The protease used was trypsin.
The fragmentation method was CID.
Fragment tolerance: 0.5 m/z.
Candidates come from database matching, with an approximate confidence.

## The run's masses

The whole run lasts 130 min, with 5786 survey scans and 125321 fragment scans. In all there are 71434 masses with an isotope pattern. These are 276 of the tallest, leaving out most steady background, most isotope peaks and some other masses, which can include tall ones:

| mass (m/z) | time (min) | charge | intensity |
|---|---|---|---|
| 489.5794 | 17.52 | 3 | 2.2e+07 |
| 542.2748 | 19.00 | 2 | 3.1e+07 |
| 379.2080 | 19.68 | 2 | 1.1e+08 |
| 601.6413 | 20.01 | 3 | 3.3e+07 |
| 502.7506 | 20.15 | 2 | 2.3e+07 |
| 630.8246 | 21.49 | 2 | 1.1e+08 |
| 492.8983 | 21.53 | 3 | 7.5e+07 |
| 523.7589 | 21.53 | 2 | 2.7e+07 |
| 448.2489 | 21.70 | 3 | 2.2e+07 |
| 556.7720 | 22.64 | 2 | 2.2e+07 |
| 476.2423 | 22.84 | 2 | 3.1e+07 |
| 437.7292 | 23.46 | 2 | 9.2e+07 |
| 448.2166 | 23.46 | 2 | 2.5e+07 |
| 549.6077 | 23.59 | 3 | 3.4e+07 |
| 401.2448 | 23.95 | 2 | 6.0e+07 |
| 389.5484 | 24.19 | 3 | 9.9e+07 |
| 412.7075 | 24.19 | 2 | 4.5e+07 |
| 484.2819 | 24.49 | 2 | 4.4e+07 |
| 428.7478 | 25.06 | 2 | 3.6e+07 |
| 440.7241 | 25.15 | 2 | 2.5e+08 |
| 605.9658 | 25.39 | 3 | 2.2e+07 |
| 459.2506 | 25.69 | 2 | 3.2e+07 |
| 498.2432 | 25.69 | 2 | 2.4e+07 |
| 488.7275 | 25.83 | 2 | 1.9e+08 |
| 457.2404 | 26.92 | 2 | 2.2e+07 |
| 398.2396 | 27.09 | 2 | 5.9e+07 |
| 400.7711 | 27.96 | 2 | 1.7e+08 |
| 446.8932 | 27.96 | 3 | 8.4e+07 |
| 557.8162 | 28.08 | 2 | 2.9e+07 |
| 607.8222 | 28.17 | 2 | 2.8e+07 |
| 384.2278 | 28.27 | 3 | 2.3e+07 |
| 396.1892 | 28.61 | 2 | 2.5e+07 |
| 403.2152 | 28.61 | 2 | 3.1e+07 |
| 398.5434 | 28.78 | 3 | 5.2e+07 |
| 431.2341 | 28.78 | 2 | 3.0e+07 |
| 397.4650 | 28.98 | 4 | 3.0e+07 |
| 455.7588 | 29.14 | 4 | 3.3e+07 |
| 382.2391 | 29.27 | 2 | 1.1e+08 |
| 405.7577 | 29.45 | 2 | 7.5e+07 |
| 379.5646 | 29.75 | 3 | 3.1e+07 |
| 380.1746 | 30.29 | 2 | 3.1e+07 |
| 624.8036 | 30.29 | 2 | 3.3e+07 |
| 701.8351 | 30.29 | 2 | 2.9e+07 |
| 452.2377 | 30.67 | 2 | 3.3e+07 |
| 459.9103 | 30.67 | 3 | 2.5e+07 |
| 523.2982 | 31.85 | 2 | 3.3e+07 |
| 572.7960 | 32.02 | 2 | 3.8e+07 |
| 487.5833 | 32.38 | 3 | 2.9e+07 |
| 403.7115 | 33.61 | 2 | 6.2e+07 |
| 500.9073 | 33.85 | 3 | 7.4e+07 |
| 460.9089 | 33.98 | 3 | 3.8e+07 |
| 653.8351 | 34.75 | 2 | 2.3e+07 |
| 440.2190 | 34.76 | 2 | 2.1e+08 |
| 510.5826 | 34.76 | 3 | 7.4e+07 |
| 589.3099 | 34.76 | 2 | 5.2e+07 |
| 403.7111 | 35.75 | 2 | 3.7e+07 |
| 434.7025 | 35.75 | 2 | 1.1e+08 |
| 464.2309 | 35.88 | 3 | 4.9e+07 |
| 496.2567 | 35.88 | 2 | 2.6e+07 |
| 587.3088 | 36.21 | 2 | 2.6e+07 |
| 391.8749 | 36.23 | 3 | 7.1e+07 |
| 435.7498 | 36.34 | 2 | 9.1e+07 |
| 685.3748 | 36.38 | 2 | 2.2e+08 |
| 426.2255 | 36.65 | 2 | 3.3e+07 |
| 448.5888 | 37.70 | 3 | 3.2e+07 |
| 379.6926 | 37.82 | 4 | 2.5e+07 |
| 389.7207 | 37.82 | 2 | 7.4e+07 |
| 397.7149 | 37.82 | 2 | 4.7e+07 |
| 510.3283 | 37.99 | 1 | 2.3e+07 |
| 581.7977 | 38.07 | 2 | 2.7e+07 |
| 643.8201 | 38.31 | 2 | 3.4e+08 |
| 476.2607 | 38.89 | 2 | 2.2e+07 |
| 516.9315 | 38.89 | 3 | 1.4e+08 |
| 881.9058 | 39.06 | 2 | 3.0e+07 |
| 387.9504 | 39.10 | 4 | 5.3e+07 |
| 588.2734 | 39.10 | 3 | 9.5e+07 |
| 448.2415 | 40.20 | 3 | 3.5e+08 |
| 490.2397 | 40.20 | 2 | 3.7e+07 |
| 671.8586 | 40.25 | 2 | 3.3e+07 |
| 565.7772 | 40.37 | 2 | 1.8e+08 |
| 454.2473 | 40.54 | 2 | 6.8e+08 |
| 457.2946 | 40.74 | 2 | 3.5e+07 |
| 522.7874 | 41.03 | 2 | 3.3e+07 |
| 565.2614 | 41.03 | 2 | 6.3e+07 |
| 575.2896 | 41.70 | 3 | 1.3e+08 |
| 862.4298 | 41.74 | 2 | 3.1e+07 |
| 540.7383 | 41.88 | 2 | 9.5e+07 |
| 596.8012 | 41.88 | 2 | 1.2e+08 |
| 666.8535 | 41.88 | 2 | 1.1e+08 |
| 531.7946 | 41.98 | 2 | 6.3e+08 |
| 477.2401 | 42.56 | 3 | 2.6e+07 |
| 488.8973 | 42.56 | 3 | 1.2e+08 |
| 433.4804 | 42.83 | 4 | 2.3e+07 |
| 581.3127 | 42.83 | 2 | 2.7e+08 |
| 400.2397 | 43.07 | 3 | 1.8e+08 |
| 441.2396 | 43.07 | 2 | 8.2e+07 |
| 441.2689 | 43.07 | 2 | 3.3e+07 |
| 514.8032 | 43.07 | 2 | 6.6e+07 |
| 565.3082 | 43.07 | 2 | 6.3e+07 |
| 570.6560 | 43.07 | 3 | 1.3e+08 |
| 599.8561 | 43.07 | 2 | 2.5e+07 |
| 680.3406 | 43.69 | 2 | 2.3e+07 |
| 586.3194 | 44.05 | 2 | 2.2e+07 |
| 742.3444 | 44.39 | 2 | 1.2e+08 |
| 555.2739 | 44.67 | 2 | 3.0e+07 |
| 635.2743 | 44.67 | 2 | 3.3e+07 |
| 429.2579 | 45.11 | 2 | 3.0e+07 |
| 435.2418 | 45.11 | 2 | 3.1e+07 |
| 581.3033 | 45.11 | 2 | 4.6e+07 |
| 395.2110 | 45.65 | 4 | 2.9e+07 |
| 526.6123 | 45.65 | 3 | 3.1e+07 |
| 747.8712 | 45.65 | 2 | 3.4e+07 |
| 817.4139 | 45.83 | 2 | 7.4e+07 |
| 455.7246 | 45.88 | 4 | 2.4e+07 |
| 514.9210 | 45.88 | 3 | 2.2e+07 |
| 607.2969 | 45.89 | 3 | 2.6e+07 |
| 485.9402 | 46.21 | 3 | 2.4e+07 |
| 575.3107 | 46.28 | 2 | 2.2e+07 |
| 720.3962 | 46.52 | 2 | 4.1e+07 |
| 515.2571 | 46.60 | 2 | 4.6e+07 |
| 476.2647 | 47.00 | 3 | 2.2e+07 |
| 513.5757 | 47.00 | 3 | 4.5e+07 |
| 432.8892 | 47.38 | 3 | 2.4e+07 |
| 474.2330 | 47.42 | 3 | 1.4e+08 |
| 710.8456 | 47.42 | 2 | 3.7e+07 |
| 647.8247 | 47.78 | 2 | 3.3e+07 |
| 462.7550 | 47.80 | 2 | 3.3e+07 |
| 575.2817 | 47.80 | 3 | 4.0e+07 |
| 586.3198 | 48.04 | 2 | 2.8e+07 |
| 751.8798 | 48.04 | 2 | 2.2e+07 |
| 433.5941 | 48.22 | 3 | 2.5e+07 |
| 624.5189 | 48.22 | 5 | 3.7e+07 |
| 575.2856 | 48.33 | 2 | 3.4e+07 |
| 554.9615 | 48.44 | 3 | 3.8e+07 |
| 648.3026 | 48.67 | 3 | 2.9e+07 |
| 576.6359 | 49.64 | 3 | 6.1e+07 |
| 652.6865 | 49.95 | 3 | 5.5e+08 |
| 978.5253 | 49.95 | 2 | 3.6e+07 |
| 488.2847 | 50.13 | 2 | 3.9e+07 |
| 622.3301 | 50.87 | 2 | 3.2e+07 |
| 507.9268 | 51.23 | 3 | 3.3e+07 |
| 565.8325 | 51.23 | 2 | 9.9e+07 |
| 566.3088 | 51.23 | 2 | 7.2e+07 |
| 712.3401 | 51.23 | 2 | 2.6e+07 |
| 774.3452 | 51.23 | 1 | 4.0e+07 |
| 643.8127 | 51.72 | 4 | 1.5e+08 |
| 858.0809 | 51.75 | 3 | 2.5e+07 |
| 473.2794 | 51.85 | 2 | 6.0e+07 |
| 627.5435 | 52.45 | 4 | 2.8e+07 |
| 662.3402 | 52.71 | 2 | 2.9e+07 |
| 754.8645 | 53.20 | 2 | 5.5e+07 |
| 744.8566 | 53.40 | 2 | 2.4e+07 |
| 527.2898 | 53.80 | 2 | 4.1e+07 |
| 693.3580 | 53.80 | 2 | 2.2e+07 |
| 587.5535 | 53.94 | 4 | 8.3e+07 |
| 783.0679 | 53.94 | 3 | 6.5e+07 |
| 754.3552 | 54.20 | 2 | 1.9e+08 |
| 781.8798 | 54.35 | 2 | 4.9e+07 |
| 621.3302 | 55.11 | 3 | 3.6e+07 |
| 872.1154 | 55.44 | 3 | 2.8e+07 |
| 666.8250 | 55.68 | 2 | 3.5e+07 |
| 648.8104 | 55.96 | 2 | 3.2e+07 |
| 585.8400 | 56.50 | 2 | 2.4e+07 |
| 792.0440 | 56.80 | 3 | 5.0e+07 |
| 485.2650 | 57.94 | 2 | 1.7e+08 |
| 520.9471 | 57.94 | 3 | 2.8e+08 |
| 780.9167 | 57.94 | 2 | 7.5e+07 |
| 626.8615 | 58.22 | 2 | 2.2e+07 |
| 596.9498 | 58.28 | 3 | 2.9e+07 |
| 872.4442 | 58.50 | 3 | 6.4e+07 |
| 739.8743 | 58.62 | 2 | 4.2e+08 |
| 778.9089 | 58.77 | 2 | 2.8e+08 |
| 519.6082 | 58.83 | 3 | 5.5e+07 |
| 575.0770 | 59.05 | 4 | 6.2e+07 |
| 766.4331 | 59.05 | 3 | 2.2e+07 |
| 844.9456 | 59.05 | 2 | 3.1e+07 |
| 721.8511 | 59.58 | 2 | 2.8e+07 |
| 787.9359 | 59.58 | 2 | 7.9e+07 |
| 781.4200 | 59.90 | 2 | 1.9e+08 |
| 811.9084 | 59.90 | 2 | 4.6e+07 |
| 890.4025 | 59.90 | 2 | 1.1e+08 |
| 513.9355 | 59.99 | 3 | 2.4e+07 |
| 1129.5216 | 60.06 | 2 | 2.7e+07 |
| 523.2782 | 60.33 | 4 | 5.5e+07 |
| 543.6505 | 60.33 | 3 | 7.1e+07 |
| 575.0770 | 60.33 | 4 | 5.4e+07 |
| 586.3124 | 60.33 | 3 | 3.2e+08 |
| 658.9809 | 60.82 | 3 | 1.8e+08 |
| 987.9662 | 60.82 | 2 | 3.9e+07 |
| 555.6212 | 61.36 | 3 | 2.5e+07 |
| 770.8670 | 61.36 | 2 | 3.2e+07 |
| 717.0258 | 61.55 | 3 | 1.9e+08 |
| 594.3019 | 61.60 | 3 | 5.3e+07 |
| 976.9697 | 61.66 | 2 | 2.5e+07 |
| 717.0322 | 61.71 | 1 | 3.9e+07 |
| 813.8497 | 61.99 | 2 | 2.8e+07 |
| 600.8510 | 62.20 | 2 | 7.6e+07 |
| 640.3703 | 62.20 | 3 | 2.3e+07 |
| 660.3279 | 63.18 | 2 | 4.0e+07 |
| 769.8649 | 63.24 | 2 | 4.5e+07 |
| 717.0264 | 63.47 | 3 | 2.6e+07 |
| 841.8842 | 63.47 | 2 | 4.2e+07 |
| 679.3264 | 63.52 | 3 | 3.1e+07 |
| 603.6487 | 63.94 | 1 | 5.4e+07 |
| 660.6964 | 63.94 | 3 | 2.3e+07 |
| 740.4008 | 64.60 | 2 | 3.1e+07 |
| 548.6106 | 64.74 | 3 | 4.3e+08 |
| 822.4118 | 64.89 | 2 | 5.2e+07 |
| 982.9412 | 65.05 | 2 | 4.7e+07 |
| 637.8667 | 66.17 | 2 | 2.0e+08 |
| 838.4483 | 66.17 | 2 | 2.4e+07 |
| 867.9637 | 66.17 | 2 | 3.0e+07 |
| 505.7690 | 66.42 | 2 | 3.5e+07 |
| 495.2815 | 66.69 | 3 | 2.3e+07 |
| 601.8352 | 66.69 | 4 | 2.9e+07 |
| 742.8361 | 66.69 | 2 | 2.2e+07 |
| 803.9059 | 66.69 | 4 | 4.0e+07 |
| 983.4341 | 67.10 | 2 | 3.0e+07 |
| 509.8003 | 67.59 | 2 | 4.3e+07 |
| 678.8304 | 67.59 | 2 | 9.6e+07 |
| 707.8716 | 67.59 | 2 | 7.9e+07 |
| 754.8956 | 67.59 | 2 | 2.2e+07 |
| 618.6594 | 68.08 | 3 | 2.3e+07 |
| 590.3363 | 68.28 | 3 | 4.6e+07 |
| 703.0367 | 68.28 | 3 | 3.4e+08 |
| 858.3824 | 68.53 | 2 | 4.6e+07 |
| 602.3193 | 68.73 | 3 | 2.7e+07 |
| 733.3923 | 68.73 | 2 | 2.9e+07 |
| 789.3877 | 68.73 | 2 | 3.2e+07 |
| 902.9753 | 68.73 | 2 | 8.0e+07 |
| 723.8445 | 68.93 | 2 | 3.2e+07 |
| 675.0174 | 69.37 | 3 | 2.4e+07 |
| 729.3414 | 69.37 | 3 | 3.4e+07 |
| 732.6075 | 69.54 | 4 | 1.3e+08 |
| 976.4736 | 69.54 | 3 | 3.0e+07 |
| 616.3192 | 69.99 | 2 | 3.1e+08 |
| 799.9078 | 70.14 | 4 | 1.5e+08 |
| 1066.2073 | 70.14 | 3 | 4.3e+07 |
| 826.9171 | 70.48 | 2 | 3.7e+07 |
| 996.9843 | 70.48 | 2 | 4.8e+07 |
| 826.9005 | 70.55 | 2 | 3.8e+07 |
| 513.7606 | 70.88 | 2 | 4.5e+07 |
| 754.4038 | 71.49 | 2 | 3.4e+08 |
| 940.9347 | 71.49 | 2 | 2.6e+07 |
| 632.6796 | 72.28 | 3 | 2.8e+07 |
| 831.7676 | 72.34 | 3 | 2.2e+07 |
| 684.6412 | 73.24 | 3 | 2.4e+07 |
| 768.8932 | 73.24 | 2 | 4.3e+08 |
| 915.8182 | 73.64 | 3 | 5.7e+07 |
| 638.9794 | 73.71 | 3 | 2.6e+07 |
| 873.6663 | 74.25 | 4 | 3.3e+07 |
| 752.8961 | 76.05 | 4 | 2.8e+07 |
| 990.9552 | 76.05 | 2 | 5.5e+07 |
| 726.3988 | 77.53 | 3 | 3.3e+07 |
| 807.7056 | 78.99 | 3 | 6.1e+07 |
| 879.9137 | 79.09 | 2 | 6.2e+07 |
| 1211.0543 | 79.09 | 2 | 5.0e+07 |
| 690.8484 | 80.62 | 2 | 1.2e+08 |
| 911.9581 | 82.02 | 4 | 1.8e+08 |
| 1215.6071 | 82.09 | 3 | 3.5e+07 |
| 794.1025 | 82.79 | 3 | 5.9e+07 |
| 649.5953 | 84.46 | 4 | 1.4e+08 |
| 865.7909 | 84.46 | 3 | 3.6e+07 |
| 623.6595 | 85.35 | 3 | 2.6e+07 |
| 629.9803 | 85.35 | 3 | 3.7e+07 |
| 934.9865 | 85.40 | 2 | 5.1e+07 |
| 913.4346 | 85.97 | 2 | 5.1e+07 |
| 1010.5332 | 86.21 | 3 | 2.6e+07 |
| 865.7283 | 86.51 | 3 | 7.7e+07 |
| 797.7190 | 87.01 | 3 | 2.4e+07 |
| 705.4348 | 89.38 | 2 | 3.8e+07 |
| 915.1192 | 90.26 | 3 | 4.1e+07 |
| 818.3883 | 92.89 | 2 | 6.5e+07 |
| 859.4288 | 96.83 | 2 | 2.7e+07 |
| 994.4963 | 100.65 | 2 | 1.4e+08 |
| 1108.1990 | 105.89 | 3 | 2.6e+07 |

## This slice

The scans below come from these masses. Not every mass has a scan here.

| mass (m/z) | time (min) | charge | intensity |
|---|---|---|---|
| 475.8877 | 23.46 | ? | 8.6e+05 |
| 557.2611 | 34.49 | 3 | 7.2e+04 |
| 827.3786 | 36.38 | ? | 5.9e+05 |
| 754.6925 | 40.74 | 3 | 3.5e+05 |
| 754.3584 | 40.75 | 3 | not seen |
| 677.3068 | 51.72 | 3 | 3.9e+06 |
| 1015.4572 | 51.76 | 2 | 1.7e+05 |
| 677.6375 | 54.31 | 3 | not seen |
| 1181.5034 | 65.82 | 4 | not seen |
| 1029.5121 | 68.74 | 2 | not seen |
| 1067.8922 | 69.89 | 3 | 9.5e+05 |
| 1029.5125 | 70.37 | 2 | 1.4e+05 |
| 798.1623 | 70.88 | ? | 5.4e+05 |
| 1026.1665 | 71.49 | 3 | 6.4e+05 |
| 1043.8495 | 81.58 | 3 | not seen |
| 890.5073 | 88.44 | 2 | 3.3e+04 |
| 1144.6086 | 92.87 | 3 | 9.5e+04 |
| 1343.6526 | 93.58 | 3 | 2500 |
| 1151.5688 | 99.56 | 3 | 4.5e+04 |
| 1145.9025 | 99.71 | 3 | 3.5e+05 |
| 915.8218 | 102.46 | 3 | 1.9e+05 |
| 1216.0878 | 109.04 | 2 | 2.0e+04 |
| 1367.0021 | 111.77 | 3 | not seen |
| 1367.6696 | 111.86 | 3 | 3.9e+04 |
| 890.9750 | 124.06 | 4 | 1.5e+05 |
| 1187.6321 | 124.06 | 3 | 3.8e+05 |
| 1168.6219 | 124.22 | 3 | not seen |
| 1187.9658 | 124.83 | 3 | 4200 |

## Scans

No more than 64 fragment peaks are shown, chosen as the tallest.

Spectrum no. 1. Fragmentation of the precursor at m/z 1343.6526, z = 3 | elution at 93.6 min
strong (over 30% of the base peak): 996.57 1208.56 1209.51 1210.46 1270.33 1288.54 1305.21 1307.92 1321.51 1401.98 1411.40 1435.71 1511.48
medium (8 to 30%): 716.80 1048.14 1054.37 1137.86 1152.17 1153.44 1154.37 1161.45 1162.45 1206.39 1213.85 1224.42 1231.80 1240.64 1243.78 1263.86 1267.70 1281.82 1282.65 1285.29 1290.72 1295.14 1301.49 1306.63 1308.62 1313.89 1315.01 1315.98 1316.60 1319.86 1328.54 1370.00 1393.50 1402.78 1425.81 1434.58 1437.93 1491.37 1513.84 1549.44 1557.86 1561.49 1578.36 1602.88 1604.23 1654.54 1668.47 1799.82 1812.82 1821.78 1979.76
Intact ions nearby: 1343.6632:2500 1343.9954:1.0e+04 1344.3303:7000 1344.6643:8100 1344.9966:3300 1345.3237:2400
Labelled peaks: 1208.56 = y11 | 1411.40 = b26²⁺ | 1209.51 = y11 iso1 | 1321.51 = y12 | 996.57 = y9 | 1161.45 = b11 | 1491.37 = y27²⁺ | 1434.58 = y13 or y26²⁺ | 1604.23 = y29²⁺ | 1425.81 = y26-H2O²⁺ | 1162.45 = b11 iso1 | 1979.76 = y36²⁺
Rank 1: AYSGSQIDILIDQGKDDEFLSNGQLLPDNFIAACTEK
How sure: 60%
Alternative assignments: another sequence or form (confidence 40%)

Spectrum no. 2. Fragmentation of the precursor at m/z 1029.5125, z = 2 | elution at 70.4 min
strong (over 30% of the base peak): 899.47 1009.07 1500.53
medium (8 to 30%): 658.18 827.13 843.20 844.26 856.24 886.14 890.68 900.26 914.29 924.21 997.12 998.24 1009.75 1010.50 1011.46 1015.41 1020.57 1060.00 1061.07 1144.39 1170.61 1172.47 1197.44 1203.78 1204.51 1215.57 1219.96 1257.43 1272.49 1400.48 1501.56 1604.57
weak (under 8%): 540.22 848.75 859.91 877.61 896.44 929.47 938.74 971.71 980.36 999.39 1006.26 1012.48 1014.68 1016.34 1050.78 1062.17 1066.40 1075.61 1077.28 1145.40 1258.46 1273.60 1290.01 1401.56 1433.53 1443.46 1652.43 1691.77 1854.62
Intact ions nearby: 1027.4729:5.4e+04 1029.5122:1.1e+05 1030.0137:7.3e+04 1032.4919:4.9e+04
Labelled peaks: 899.47 = y18²⁺ | 1500.53 = y15 | 843.20 = y8 | 1501.56 = y15 iso1 | 1015.41 = y10 | 914.29 = y9 or b9 | 1257.43 = y12 | 1144.39 = y11 or b11 | 844.26 = y8 iso1 | 1020.57 = parent-H2O²⁺ | 1197.44 = b12-H2O | 1604.57 = b16 | 658.18 = y6 | 1215.57 = b12 | 1272.49 = b13 | 1400.48 = b14 | 540.22 = b5-H2O | 1443.46 = y14 | 1016.34 = y10 iso1 | 1258.46 = y12 iso1 | 1691.77 = b17 | 1401.56 = b14 iso1 | 1854.62 = b18 | 1273.60 = b13 iso1
Rank 1: FLPTVGGQ(deam)LETAGQGFSYGK
How sure: 90%
Alternative assignments: none close

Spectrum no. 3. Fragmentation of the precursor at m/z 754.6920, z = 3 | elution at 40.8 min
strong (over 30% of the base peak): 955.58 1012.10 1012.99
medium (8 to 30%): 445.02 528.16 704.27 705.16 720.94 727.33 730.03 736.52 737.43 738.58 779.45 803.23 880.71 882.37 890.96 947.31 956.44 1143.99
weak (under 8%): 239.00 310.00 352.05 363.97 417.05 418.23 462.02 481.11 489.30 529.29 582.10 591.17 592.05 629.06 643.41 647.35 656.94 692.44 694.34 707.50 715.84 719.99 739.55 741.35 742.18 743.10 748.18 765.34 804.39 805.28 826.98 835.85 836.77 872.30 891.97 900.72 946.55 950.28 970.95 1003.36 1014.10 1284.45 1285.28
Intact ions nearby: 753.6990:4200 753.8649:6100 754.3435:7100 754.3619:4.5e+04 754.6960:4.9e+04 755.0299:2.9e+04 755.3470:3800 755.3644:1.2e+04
Labelled peaks: 1012.10 = y17²⁺ | 955.58 = y16²⁺ | 720.94 = b12-H2O²⁺ or y18³⁺ | 779.45 = b13²⁺ | 890.96 = y15²⁺ | 445.02 = y4-NH3 | 704.27 = y6 | 882.37 = y15-NH3²⁺ or y15-H2O²⁺ | 730.03 = b12²⁺ | 803.23 = y7 | 352.05 = b3 | 765.34 = b6 | 462.02 = y4 | 1284.45 = y11 | 835.85 = b14²⁺ | 804.39 = y7 iso1 | 1285.28 = y11 iso1 | 239.00 = b2 | 489.30 = b8²⁺ | 481.11 = b4 | 950.28 = y8
Rank 1: THIEQRPDC(cam)SSFVIESAER isolated at M+1
How sure: 90%
Alternative assignments: none close

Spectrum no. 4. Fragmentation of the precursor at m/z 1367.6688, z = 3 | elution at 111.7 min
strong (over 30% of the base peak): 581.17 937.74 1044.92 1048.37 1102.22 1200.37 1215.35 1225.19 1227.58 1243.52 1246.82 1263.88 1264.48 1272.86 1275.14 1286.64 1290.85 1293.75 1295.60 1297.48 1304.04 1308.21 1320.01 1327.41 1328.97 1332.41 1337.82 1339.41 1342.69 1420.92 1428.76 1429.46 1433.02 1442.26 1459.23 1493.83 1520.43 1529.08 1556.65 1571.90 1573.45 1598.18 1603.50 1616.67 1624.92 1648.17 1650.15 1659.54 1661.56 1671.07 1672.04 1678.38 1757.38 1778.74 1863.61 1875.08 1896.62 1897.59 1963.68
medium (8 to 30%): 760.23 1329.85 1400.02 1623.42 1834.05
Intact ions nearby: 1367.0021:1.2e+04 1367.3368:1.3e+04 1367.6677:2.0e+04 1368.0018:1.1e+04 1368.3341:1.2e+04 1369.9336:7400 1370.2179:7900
Labelled peaks: none
Rank 1: no confident match

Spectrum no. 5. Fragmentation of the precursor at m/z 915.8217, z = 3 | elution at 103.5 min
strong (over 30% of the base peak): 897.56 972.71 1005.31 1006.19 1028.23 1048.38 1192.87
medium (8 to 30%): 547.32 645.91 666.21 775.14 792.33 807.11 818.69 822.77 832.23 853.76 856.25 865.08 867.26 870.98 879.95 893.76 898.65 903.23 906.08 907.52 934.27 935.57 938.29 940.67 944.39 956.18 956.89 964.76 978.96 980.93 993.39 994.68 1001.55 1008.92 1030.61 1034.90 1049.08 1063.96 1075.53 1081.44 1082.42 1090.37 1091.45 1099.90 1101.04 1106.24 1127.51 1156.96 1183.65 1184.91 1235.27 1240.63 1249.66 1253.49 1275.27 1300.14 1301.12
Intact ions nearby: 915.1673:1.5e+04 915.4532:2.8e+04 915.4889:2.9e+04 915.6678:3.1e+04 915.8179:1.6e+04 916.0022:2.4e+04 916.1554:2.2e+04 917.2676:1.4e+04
Labelled peaks: 1192.87 = b21²⁺ | 1249.66 = b22²⁺ | 935.57 = y7 | 1183.65 = y9 | 547.32 = y4 | 1300.14 = b23²⁺ or y23-H2O²⁺ | 906.08 = b17²⁺
Rank 1: KYSVWIGGSILASLSTFQQ(deam)MWITK
How sure: 55%
Alternative assignments: KYSVWIGGSILASLSTFQ(deam)QMWITK (confidence 15%); KYSVWIGGSILASLSTFQQMWITK isolated at M+1 (confidence 15%)

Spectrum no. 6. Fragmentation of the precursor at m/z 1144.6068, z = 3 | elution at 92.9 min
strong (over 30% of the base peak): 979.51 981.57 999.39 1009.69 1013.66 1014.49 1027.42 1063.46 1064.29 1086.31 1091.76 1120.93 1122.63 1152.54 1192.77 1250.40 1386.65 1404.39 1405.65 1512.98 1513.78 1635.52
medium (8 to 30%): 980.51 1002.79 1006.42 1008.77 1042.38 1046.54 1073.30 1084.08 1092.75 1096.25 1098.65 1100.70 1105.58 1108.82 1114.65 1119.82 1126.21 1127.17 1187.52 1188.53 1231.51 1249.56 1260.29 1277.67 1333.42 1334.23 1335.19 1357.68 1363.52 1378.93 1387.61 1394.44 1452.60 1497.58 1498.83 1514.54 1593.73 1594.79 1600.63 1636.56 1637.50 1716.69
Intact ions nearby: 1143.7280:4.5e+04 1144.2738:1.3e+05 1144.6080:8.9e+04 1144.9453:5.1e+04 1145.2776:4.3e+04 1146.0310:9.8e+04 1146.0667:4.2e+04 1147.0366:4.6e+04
Labelled peaks: none
Rank 1: none found

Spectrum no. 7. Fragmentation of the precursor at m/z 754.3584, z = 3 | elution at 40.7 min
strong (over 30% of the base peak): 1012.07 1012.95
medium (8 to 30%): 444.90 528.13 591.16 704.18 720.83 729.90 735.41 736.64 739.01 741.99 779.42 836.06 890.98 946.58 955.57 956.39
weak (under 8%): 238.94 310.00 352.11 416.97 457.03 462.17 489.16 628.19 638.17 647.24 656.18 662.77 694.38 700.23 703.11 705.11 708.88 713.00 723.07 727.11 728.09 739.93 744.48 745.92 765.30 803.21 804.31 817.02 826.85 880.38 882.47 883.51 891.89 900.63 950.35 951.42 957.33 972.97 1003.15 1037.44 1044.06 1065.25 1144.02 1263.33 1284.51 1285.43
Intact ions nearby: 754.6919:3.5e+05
Labelled peaks: 1012.07 = y17²⁺ | 955.57 = y16²⁺ | 890.98 = y15²⁺ | 779.42 = b13²⁺ | 720.83 = b12-H2O²⁺ or y18³⁺ | 836.06 = b14²⁺ | 704.18 = y6 | 946.58 = y16-H2O²⁺ | 591.16 = y5 | 729.90 = b12²⁺ | 803.21 = y7 | 765.30 = b6 | 1284.51 = y11 | 462.17 = y4 | 352.11 = b3 | 950.35 = y8 | 705.11 = y6 iso1 | 238.94 = b2 | 489.16 = b8²⁺ | 656.18 = b11²⁺ | 1044.06 = b18²⁺ | 804.31 = y7 iso1 | 700.23 = y12²⁺ | 951.42 = y8 iso1 | 1037.44 = y9
Rank 1: THIEQRPDC(cam)SSFVIESAER
How sure: 99%
Alternative assignments: none close

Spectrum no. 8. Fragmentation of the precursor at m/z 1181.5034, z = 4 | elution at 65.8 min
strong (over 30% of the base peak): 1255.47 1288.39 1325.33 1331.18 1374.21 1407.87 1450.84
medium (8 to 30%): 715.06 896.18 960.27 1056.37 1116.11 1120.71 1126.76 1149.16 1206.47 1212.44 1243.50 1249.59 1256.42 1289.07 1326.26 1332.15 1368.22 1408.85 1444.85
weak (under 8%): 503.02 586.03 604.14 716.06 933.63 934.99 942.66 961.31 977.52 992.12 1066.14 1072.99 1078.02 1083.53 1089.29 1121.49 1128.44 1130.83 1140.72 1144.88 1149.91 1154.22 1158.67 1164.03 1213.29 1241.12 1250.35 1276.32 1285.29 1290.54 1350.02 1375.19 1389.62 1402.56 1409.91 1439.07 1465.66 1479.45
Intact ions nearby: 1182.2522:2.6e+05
Labelled peaks: 1255.47 = y30³⁺ | 1407.87 = y34³⁺ | 1331.18 = y32³⁺ | 1288.39 = y31³⁺ | 1374.21 = y33³⁺ | 1450.84 = y35³⁺ | 1212.44 = y29³⁺ | 960.27 = b8 | 1444.85 = y35-H2O³⁺ | 1249.59 = y20²⁺ | 1126.76 = y27³⁺ | 1056.37 = y17²⁺ | 1140.72 = y9 | 604.14 = b5 | 1285.29 = y21²⁺ | 1089.29 = b9 | 503.02 = b4 | 992.12 = y16²⁺ | 961.31 = b8 iso1
Rank 1: (ac)-SDEETEQVEEQYEEEEEAQEEEVQEEEEVQEEEKPRPK
How sure: 90%
Alternative assignments: none close

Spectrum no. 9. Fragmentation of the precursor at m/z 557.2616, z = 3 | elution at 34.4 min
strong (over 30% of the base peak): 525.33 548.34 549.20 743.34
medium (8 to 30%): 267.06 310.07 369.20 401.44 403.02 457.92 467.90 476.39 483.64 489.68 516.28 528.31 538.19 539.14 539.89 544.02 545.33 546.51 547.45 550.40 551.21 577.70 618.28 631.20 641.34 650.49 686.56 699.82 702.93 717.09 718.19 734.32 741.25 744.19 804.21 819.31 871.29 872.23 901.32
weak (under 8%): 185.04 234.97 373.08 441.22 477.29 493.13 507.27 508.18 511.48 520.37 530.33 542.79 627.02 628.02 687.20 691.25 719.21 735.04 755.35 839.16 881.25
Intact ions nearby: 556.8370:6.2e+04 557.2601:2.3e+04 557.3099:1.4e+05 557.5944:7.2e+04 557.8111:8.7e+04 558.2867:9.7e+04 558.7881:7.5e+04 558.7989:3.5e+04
Labelled peaks: 743.34 = y13²⁺ | 528.31 = y14³⁺ | 577.70 = b11²⁺ | 516.28 = y4 | 631.20 = y5 | 403.02 = y3 | 699.82 = y12²⁺ | 650.49 = y11²⁺ | 520.37 = b10²⁺ | 508.18 = y9-H2O²⁺ | 881.25 = b8 | 185.04 = b2 | 441.22 = b8²⁺
Rank 1: SPSVEHDEASDLEVR
How sure: 99%
Alternative assignments: none close

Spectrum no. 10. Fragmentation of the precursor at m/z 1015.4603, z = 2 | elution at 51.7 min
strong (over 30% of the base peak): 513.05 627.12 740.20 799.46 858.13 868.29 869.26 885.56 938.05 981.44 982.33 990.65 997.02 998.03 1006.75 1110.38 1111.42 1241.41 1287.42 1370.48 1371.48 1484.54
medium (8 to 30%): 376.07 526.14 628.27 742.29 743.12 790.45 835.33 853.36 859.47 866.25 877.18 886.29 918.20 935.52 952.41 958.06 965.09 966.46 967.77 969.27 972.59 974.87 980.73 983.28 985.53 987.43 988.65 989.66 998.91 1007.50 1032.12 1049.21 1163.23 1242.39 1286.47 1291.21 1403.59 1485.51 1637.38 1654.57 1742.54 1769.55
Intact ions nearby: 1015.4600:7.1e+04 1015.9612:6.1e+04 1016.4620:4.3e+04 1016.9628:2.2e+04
Labelled peaks: 868.29 = y7 | 981.44 = y8 | 799.46 = y13²⁺ | 1241.41 = y10 | 885.56 = y15²⁺ | 1110.38 = y9 | 627.12 = y5 | 982.33 = y8 iso1 | 740.20 = y6 | 1484.54 = y12 | 869.26 = y7 iso1 | 513.05 = y4 | 1370.48 = y11 | 1006.75 = parent-H2O²⁺ | 1371.48 = y11 iso1 | 1111.42 = y9 iso1 | 1654.57 = b14 | 1049.21 = b9 | 628.27 = y5 iso1 | 1242.39 = y10 iso1 | 1403.59 = b12 | 1485.51 = y12 iso1 | 376.07 = y3 | 1032.12 = b9-NH3 | 1769.55 = y15
Rank 1: MEGDLNEMEIQLNHSNR
How sure: 99%
Alternative assignments: none close

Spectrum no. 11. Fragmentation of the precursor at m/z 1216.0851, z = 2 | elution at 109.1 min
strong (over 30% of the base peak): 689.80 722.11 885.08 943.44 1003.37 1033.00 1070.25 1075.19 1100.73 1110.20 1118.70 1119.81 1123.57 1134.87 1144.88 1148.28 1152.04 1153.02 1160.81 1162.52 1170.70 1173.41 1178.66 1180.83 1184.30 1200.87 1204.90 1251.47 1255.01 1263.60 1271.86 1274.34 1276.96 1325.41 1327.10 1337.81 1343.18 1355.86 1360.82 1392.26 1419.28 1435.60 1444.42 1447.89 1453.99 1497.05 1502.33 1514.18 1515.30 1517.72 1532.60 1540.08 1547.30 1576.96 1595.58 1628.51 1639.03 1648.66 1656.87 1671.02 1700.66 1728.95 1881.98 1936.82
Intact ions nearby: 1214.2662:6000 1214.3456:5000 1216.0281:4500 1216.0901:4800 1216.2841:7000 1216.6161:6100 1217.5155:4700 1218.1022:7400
Labelled peaks: 1435.60 = y13 | 1532.60 = y14
Rank 1: WAFFMASGPYLDEIAELVDAGK isolated at M+1
How sure: 40%
Alternative assignments: another sequence or form (confidence 60%)

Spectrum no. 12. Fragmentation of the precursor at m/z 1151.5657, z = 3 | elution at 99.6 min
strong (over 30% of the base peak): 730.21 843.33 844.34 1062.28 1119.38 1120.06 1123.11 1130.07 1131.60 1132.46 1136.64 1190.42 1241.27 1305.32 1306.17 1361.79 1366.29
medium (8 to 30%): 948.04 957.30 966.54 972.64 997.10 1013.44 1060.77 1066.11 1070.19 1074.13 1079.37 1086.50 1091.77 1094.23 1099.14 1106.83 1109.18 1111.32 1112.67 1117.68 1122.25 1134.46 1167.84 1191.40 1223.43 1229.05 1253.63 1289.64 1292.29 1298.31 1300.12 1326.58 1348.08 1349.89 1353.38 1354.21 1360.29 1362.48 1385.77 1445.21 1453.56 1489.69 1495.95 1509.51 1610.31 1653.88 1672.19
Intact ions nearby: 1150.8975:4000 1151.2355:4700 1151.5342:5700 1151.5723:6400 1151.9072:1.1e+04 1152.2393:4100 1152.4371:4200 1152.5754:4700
Labelled peaks: 1361.79 = b24²⁺ | 1190.42 = y11 | 730.21 = y7 | 1131.60 = b20²⁺ | 1120.06 = y20²⁺ | 1119.38 = y10 | 843.33 = y8 | 1305.32 = b23²⁺ | 1191.40 = y11 iso1 | 1509.51 = y14 | 1289.64 = y12 | 1326.58 = b12
Rank 1: SAIRDNNPVVM(ox)LENELMYGVAFELPAEAQSK isolated at M+1
How sure: 65%
Alternative assignments: SAIRDN(deam)NPVVM(ox)LENELMYGVAFELPAEAQSK (confidence 5%); SAIRDNN(deam)PVVM(ox)LENELMYGVAFELPAEAQSK (confidence 5%); SAIRDNNPVVM(ox)LEN(deam)ELMYGVAFELPAEAQSK (confidence 5%); another sequence or form (confidence 20%)

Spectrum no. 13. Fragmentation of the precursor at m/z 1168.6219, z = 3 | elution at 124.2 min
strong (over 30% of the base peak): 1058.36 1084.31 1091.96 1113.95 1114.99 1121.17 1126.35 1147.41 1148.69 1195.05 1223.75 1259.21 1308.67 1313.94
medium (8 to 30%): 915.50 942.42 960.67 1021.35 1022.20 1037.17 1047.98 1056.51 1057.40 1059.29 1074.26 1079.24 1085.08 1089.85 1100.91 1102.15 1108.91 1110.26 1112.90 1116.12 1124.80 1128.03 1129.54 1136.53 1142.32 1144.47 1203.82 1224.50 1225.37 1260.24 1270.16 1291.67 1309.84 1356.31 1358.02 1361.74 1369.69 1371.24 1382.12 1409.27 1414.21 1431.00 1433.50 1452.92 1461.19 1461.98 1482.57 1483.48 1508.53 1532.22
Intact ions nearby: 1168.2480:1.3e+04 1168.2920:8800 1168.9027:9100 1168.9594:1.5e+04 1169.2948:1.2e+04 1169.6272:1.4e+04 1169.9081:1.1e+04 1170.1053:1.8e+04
Labelled peaks: 1223.75 = y24²⁺ | 1259.21 = y25²⁺ | 1195.05 = y23²⁺ | 1113.95 = y22²⁺ | 1308.67 = y26²⁺ | 1482.57 = y29²⁺ | 1057.40 = y21²⁺ | 960.67 = y9
Rank 1: AEQLVVTFVAGYIAGVFCAIVSHPADSVVSVLNK
How sure: 90%
Alternative assignments: none close

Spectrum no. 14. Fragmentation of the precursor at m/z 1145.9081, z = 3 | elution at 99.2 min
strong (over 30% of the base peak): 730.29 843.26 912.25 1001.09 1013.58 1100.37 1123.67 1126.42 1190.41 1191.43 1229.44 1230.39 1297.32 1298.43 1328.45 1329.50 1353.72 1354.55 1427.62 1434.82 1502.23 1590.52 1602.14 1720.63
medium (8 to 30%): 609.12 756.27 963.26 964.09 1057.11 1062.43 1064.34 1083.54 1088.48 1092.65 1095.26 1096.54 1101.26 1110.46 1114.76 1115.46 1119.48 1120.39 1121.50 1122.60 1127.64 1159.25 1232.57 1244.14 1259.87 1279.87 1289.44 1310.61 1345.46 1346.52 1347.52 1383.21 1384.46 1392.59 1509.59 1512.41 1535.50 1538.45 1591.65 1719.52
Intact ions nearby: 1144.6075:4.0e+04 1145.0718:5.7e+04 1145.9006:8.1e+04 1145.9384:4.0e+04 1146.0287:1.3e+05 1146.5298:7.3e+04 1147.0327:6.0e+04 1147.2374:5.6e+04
Labelled peaks: 1353.72 = b24²⁺ | 730.29 = y7 | 1297.32 = b23²⁺ | 843.26 = y8 | 1190.41 = y11 | 1123.67 = b20²⁺ | 1602.14 = b29²⁺ | 1502.23 = b27²⁺ | 1232.57 = b22²⁺ | 1346.52 = y13 | 1119.48 = y10 | 1347.52 = y13 iso1 | 1310.61 = b12 | 1120.39 = y10 iso1 | 1159.25 = b21²⁺ | 1289.44 = y12 | 1509.59 = y14
Rank 1: SAIRDNNPVVMLENELMYGVAFELPAEAQSK
How sure: 90%
Alternative assignments: none close

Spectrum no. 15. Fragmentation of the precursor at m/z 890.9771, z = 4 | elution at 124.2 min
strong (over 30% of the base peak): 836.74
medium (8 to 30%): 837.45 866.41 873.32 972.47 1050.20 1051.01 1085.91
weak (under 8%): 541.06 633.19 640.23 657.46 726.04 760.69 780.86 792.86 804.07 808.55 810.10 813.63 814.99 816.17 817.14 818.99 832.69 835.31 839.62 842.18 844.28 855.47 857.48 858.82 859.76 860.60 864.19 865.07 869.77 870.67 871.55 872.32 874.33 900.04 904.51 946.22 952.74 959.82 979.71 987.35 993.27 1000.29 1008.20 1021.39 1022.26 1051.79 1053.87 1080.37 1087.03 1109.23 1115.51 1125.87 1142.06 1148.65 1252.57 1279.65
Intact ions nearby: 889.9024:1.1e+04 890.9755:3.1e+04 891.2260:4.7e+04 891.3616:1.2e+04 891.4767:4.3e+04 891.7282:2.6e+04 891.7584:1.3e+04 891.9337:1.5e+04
Labelled peaks: 1050.20 = y20²⁺ | 1085.91 = y21²⁺ | 972.47 = y18²⁺ | 640.23 = b6 | 987.35 = b9 | 541.06 = b5 | 1115.51 = b11
Rank 1: AEQLVVTFVAGYIAGVFC(cam)AIVSHPADSVVSVLNK
How sure: 90%
Alternative assignments: none close

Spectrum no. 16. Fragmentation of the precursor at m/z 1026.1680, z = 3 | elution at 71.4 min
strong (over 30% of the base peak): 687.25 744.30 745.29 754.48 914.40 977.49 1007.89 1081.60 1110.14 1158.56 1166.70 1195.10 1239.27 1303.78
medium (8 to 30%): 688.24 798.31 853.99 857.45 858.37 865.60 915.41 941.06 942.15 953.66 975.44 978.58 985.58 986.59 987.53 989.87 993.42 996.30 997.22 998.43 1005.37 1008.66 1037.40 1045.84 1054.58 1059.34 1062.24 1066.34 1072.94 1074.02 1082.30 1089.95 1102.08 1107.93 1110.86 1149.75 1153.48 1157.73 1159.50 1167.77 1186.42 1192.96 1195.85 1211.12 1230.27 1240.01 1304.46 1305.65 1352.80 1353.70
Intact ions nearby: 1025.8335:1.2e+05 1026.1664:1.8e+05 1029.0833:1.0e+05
Labelled peaks: 744.30 = y8 | 1166.70 = b22²⁺ | 1110.14 = b21²⁺ | 1195.10 = b23²⁺ | 914.40 = y10 | 1303.78 = y25²⁺ | 745.29 = y8 iso1 | 687.25 = y7 | 1081.60 = b20²⁺ | 1239.27 = y24²⁺ | 1007.89 = y20²⁺ | 985.58 = y11 | 915.41 = y10 iso1 | 688.24 = y7 iso1 | 986.59 = y11 iso1 | 857.45 = y9 | 1045.84 = b19²⁺ | 1153.48 = y22²⁺ or y13-NH3
Rank 1: VTGLVEGNEYEFHVMAENAAGIGPASGISR isolated at M+1
How sure: 90%
Alternative assignments: none close

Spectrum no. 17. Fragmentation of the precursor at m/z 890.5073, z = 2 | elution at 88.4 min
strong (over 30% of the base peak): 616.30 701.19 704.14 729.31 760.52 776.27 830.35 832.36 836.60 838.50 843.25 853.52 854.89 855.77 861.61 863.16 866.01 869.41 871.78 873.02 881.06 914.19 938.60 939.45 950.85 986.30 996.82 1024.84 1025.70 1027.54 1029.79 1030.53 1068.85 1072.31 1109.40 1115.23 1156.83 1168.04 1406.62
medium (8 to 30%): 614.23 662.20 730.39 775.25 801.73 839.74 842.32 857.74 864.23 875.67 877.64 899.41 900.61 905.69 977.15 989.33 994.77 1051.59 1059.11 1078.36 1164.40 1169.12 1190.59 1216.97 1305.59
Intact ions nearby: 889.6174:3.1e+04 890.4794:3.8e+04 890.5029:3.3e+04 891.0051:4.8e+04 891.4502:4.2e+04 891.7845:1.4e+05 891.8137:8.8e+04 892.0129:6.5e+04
Labelled peaks: 1027.54 = y9 | 729.31 = y6 | 760.52 = y13²⁺ | 616.30 = y5 | 1406.62 = y12 | 1305.59 = y11 | 899.41 = y8 | 842.32 = y7 | 730.39 = y6 iso1 | 1051.59 = b9 | 1164.40 = b10 | 1190.59 = y10
Rank 1: FLITN(deam)YQGILTLNIR
How sure: 98%
Alternative assignments: none close

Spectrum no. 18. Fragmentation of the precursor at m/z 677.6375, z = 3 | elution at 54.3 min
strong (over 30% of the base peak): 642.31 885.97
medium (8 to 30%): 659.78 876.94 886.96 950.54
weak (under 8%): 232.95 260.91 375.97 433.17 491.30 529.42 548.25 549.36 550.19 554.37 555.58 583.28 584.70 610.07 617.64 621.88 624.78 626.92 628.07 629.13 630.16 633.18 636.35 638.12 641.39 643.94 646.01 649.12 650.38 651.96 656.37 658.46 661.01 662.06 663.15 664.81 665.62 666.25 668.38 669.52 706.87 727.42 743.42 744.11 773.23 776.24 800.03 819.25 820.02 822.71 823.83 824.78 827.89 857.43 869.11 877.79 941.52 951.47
Labelled peaks: 885.97 = y15²⁺ | 950.54 = y16²⁺ | 876.94 = y15-H2O²⁺ | 743.42 = y12²⁺ | 800.03 = y13²⁺ | 857.43 = y14²⁺ | 491.30 = y8²⁺ | 433.17 = b4
Rank 1: MEGDLN(deam)EMEIQLNHSNR
How sure: 40%
Alternative assignments: MEGDLNEMEIQLNHSN(deam)R (confidence 30%); MEGDLNEMEIQLN(deam)HSNR (confidence 20%); MEGDLNEMEIQ(deam)LNHSNR (confidence 5%)

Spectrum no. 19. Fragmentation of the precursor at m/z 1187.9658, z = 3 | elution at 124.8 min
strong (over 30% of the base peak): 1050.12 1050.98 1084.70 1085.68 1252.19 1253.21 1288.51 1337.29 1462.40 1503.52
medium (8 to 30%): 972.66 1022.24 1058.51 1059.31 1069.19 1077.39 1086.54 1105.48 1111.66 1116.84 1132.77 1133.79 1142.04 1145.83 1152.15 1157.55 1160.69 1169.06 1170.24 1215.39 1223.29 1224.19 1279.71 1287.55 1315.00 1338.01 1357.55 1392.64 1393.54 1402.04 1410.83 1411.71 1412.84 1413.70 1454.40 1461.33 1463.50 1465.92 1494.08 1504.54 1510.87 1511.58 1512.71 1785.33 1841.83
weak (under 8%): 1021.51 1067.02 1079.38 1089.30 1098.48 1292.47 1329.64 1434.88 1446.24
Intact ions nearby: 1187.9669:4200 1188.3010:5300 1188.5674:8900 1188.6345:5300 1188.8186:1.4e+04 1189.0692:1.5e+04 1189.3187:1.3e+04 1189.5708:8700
Labelled peaks: 1050.12 = y20²⁺ | 1252.19 = y24²⁺ | 1337.29 = y26²⁺ | 1105.48 = b21²⁺ | 1142.04 = y22²⁺ | 1510.87 = y29²⁺ | 1410.83 = y27²⁺ | 1287.55 = y25²⁺ | 1461.33 = y28²⁺ | 1058.51 = b10 | 1111.66 = y11-NH3 | 1059.31 = b10 iso1 | 1021.51 = y19²⁺ | 1098.48 = b11-NH3
Rank 1: AEQLVVTFVAGYIAGVFC(cam)AIVSHPADSVVSVLNK isolated at M+1
How sure: 60%
Alternative assignments: AEQ(deam)LVVTFVAGYIAGVFC(cam)AIVSHPADSVVSVLNK (confidence 25%); another sequence or form (confidence 15%)

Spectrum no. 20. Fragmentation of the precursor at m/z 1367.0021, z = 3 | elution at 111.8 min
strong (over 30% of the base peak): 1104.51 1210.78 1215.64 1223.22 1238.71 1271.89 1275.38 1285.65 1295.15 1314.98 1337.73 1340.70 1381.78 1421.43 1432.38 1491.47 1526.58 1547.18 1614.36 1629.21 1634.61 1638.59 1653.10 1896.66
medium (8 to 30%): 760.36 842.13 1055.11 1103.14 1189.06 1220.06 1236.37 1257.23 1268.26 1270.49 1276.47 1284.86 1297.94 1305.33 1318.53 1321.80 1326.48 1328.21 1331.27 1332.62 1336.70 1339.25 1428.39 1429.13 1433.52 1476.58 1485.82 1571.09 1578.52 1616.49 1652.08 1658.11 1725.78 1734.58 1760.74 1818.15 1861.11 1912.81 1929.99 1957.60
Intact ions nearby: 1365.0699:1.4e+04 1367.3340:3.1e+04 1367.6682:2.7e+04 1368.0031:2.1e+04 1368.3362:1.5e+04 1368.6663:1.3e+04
Labelled peaks: 1215.64 = y21²⁺ | 1526.58 = b27²⁺ | 1271.89 = y22²⁺ | 1104.51 = y10 | 1896.66 = b17 | 1429.13 = y25²⁺ | 760.36 = y6 | 1818.15 = y32²⁺ | 1318.53 = y12
Rank 1: DYVSQFESSSLGQQLNLNLLENWDTLGSTVSQLQER
How sure: 90%
Alternative assignments: none close

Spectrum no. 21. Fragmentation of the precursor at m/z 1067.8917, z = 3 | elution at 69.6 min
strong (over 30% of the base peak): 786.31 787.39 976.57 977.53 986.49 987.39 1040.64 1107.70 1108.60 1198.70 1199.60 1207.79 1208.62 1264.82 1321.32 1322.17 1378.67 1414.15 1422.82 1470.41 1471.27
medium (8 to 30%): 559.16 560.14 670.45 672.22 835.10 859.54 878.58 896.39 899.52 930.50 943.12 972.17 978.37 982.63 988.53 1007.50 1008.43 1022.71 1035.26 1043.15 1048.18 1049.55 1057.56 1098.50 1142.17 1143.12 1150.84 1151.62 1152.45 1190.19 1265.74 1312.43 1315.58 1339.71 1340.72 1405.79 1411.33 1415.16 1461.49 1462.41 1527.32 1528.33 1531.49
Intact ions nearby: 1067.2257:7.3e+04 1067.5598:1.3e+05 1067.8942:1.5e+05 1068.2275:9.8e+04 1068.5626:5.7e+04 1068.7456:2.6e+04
Labelled peaks: 1207.79 = b22²⁺ | 1107.70 = b20²⁺ | 1198.70 = b22-H2O²⁺ | 1264.82 = b23²⁺ | 1462.41 = b27-H2O²⁺ | 1405.79 = b26-H2O²⁺ | 1142.17 = b21-H2O²⁺ | 1049.55 = b10 | 1098.50 = b20-H2O²⁺
Rank 1: VQESSPGHRAGLEPFFDFIVSINGSRLNK
How sure: 80%
Alternative assignments: another sequence or form (confidence 20%)

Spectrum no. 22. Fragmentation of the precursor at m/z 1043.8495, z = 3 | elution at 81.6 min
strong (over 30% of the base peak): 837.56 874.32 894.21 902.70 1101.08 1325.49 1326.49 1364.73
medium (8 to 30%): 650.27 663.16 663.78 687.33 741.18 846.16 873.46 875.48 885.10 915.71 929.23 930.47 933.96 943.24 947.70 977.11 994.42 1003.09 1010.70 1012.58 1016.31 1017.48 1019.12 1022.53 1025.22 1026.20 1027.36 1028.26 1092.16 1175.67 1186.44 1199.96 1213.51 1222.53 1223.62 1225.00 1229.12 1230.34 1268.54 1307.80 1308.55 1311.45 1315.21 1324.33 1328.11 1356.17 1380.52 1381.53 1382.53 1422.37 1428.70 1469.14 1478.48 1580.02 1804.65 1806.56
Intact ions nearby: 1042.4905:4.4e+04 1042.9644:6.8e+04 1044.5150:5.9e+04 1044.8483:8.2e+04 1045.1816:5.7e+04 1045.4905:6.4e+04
Labelled peaks: 1325.49 = y12 | 1364.73 = b25²⁺ | 894.21 = b16-H2O²⁺ or b16-NH3²⁺ | 1326.49 = y12 iso1 | 902.70 = b16²⁺ | 1101.08 = b20²⁺ | 1213.51 = b22-H2O²⁺ | 1315.21 = b24²⁺ or y23-H2O²⁺ | 929.23 = y8 | 663.16 = y12²⁺ | 1324.33 = y23²⁺ | 1804.65 = b16 | 1222.53 = b22²⁺ | 1311.45 = b12-NH3 | 1422.37 = y25²⁺ | 1469.14 = b27-H2O²⁺ | 846.16 = b15²⁺ | 1428.70 = b26²⁺ | 1308.55 = y12-NH3
Rank 1: N(deam)GNPVAENFRVEEFSLPDALNEGQVQVR
How sure: 40%
Alternative assignments: NGNPVAENFRVEEFSLPDALNEGQ(deam)VQVR (confidence 15%); NGN(deam)PVAENFRVEEFSLPDALNEGQVQVR (confidence 15%); NGNPVAENFRVEEFSLPDALN(deam)EGQVQVR (confidence 10%); another sequence or form (confidence 20%)

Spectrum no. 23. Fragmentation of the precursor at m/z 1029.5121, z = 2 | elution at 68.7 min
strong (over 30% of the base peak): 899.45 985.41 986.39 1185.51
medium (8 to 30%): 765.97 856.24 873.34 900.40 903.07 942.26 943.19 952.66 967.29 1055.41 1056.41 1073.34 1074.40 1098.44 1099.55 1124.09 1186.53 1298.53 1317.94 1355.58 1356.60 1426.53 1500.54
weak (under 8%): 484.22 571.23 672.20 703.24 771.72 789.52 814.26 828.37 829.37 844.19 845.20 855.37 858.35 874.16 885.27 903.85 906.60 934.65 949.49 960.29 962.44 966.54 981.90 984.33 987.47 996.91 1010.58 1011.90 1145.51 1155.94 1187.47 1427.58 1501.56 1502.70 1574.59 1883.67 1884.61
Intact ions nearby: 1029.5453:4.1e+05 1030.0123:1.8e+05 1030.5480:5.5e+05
Labelled peaks: 1185.51 = y11 | 1098.44 = y10 | 1186.53 = y11 iso1 | 942.26 = b9-H2O | 856.24 = b8-NH3 | 943.19 = b9-H2O iso1 | 873.34 = b8 | 1099.55 = y10 iso1 | 960.29 = b9 | 484.22 = y4 | 874.16 = b8 iso1 | 855.37 = b8-H2O | 1574.59 = b15
Rank 1: ESGNERISSQSQGTIHLSK
How sure: 30%
Alternative assignments: FLPTVGGQLETAGQ(deam)GFSYGK (confidence 10%); another sequence or form (confidence 60%)

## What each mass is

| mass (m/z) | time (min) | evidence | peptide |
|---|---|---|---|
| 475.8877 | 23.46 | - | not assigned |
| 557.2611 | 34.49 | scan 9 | SPSVEHDEASDLEVR |
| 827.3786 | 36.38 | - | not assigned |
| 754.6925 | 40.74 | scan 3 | THIEQRPDC(cam)SSFVIESAER isolated at M+1 |
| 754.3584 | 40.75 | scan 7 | THIEQRPDC(cam)SSFVIESAER |
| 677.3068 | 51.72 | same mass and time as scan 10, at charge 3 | MEGDLNEMEIQLNHSNR |
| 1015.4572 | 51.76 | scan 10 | MEGDLNEMEIQLNHSNR |
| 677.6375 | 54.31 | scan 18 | MEGDLN(deam)EMEIQLNHSNR (site uncertain) |
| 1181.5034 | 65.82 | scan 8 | (ac)-SDEETEQVEEQYEEEEEAQEEEVQEEEEVQEEEKPRPK |
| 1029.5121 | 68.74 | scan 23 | ESGNERISSQSQGTIHLSK (only a guess) |
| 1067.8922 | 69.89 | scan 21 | VQESSPGHRAGLEPFFDFIVSINGSRLNK (uncertain) |
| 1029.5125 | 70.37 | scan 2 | FLPTVGGQ(deam)LETAGQGFSYGK |
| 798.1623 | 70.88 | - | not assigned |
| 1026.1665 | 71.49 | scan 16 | VTGLVEGNEYEFHVMAENAAGIGPASGISR isolated at M+1 |
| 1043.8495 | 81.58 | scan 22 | N(deam)GNPVAENFRVEEFSLPDALNEGQVQVR (only a guess) |
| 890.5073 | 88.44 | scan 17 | FLITN(deam)YQGILTLNIR |
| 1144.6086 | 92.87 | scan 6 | not assigned |
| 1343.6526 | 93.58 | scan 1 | AYSGSQIDILIDQGKDDEFLSNGQLLPDNFIAACTEK (uncertain) |
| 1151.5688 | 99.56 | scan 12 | SAIRDNNPVVM(ox)LENELMYGVAFELPAEAQSK isolated at M+1 (modification uncertain) |
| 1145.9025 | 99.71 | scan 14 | SAIRDNNPVVMLENELMYGVAFELPAEAQSK |
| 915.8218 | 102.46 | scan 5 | KYSVWIGGSILASLSTFQQ(deam)MWITK (modification uncertain) |
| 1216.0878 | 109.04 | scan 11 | WAFFMASGPYLDEIAELVDAGK isolated at M+1 (only a guess) |
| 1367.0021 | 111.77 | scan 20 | DYVSQFESSSLGQQLNLNLLENWDTLGSTVSQLQER |
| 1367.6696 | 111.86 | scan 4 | not assigned |
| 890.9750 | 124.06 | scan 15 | AEQLVVTFVAGYIAGVFC(cam)AIVSHPADSVVSVLNK |
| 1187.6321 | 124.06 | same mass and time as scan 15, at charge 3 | AEQLVVTFVAGYIAGVFC(cam)AIVSHPADSVVSVLNK |
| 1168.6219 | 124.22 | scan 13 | AEQLVVTFVAGYIAGVFCAIVSHPADSVVSVLNK |
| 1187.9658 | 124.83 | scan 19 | AEQLVVTFVAGYIAGVFC(cam)AIVSHPADSVVSVLNK isolated at M+1 (modification uncertain) |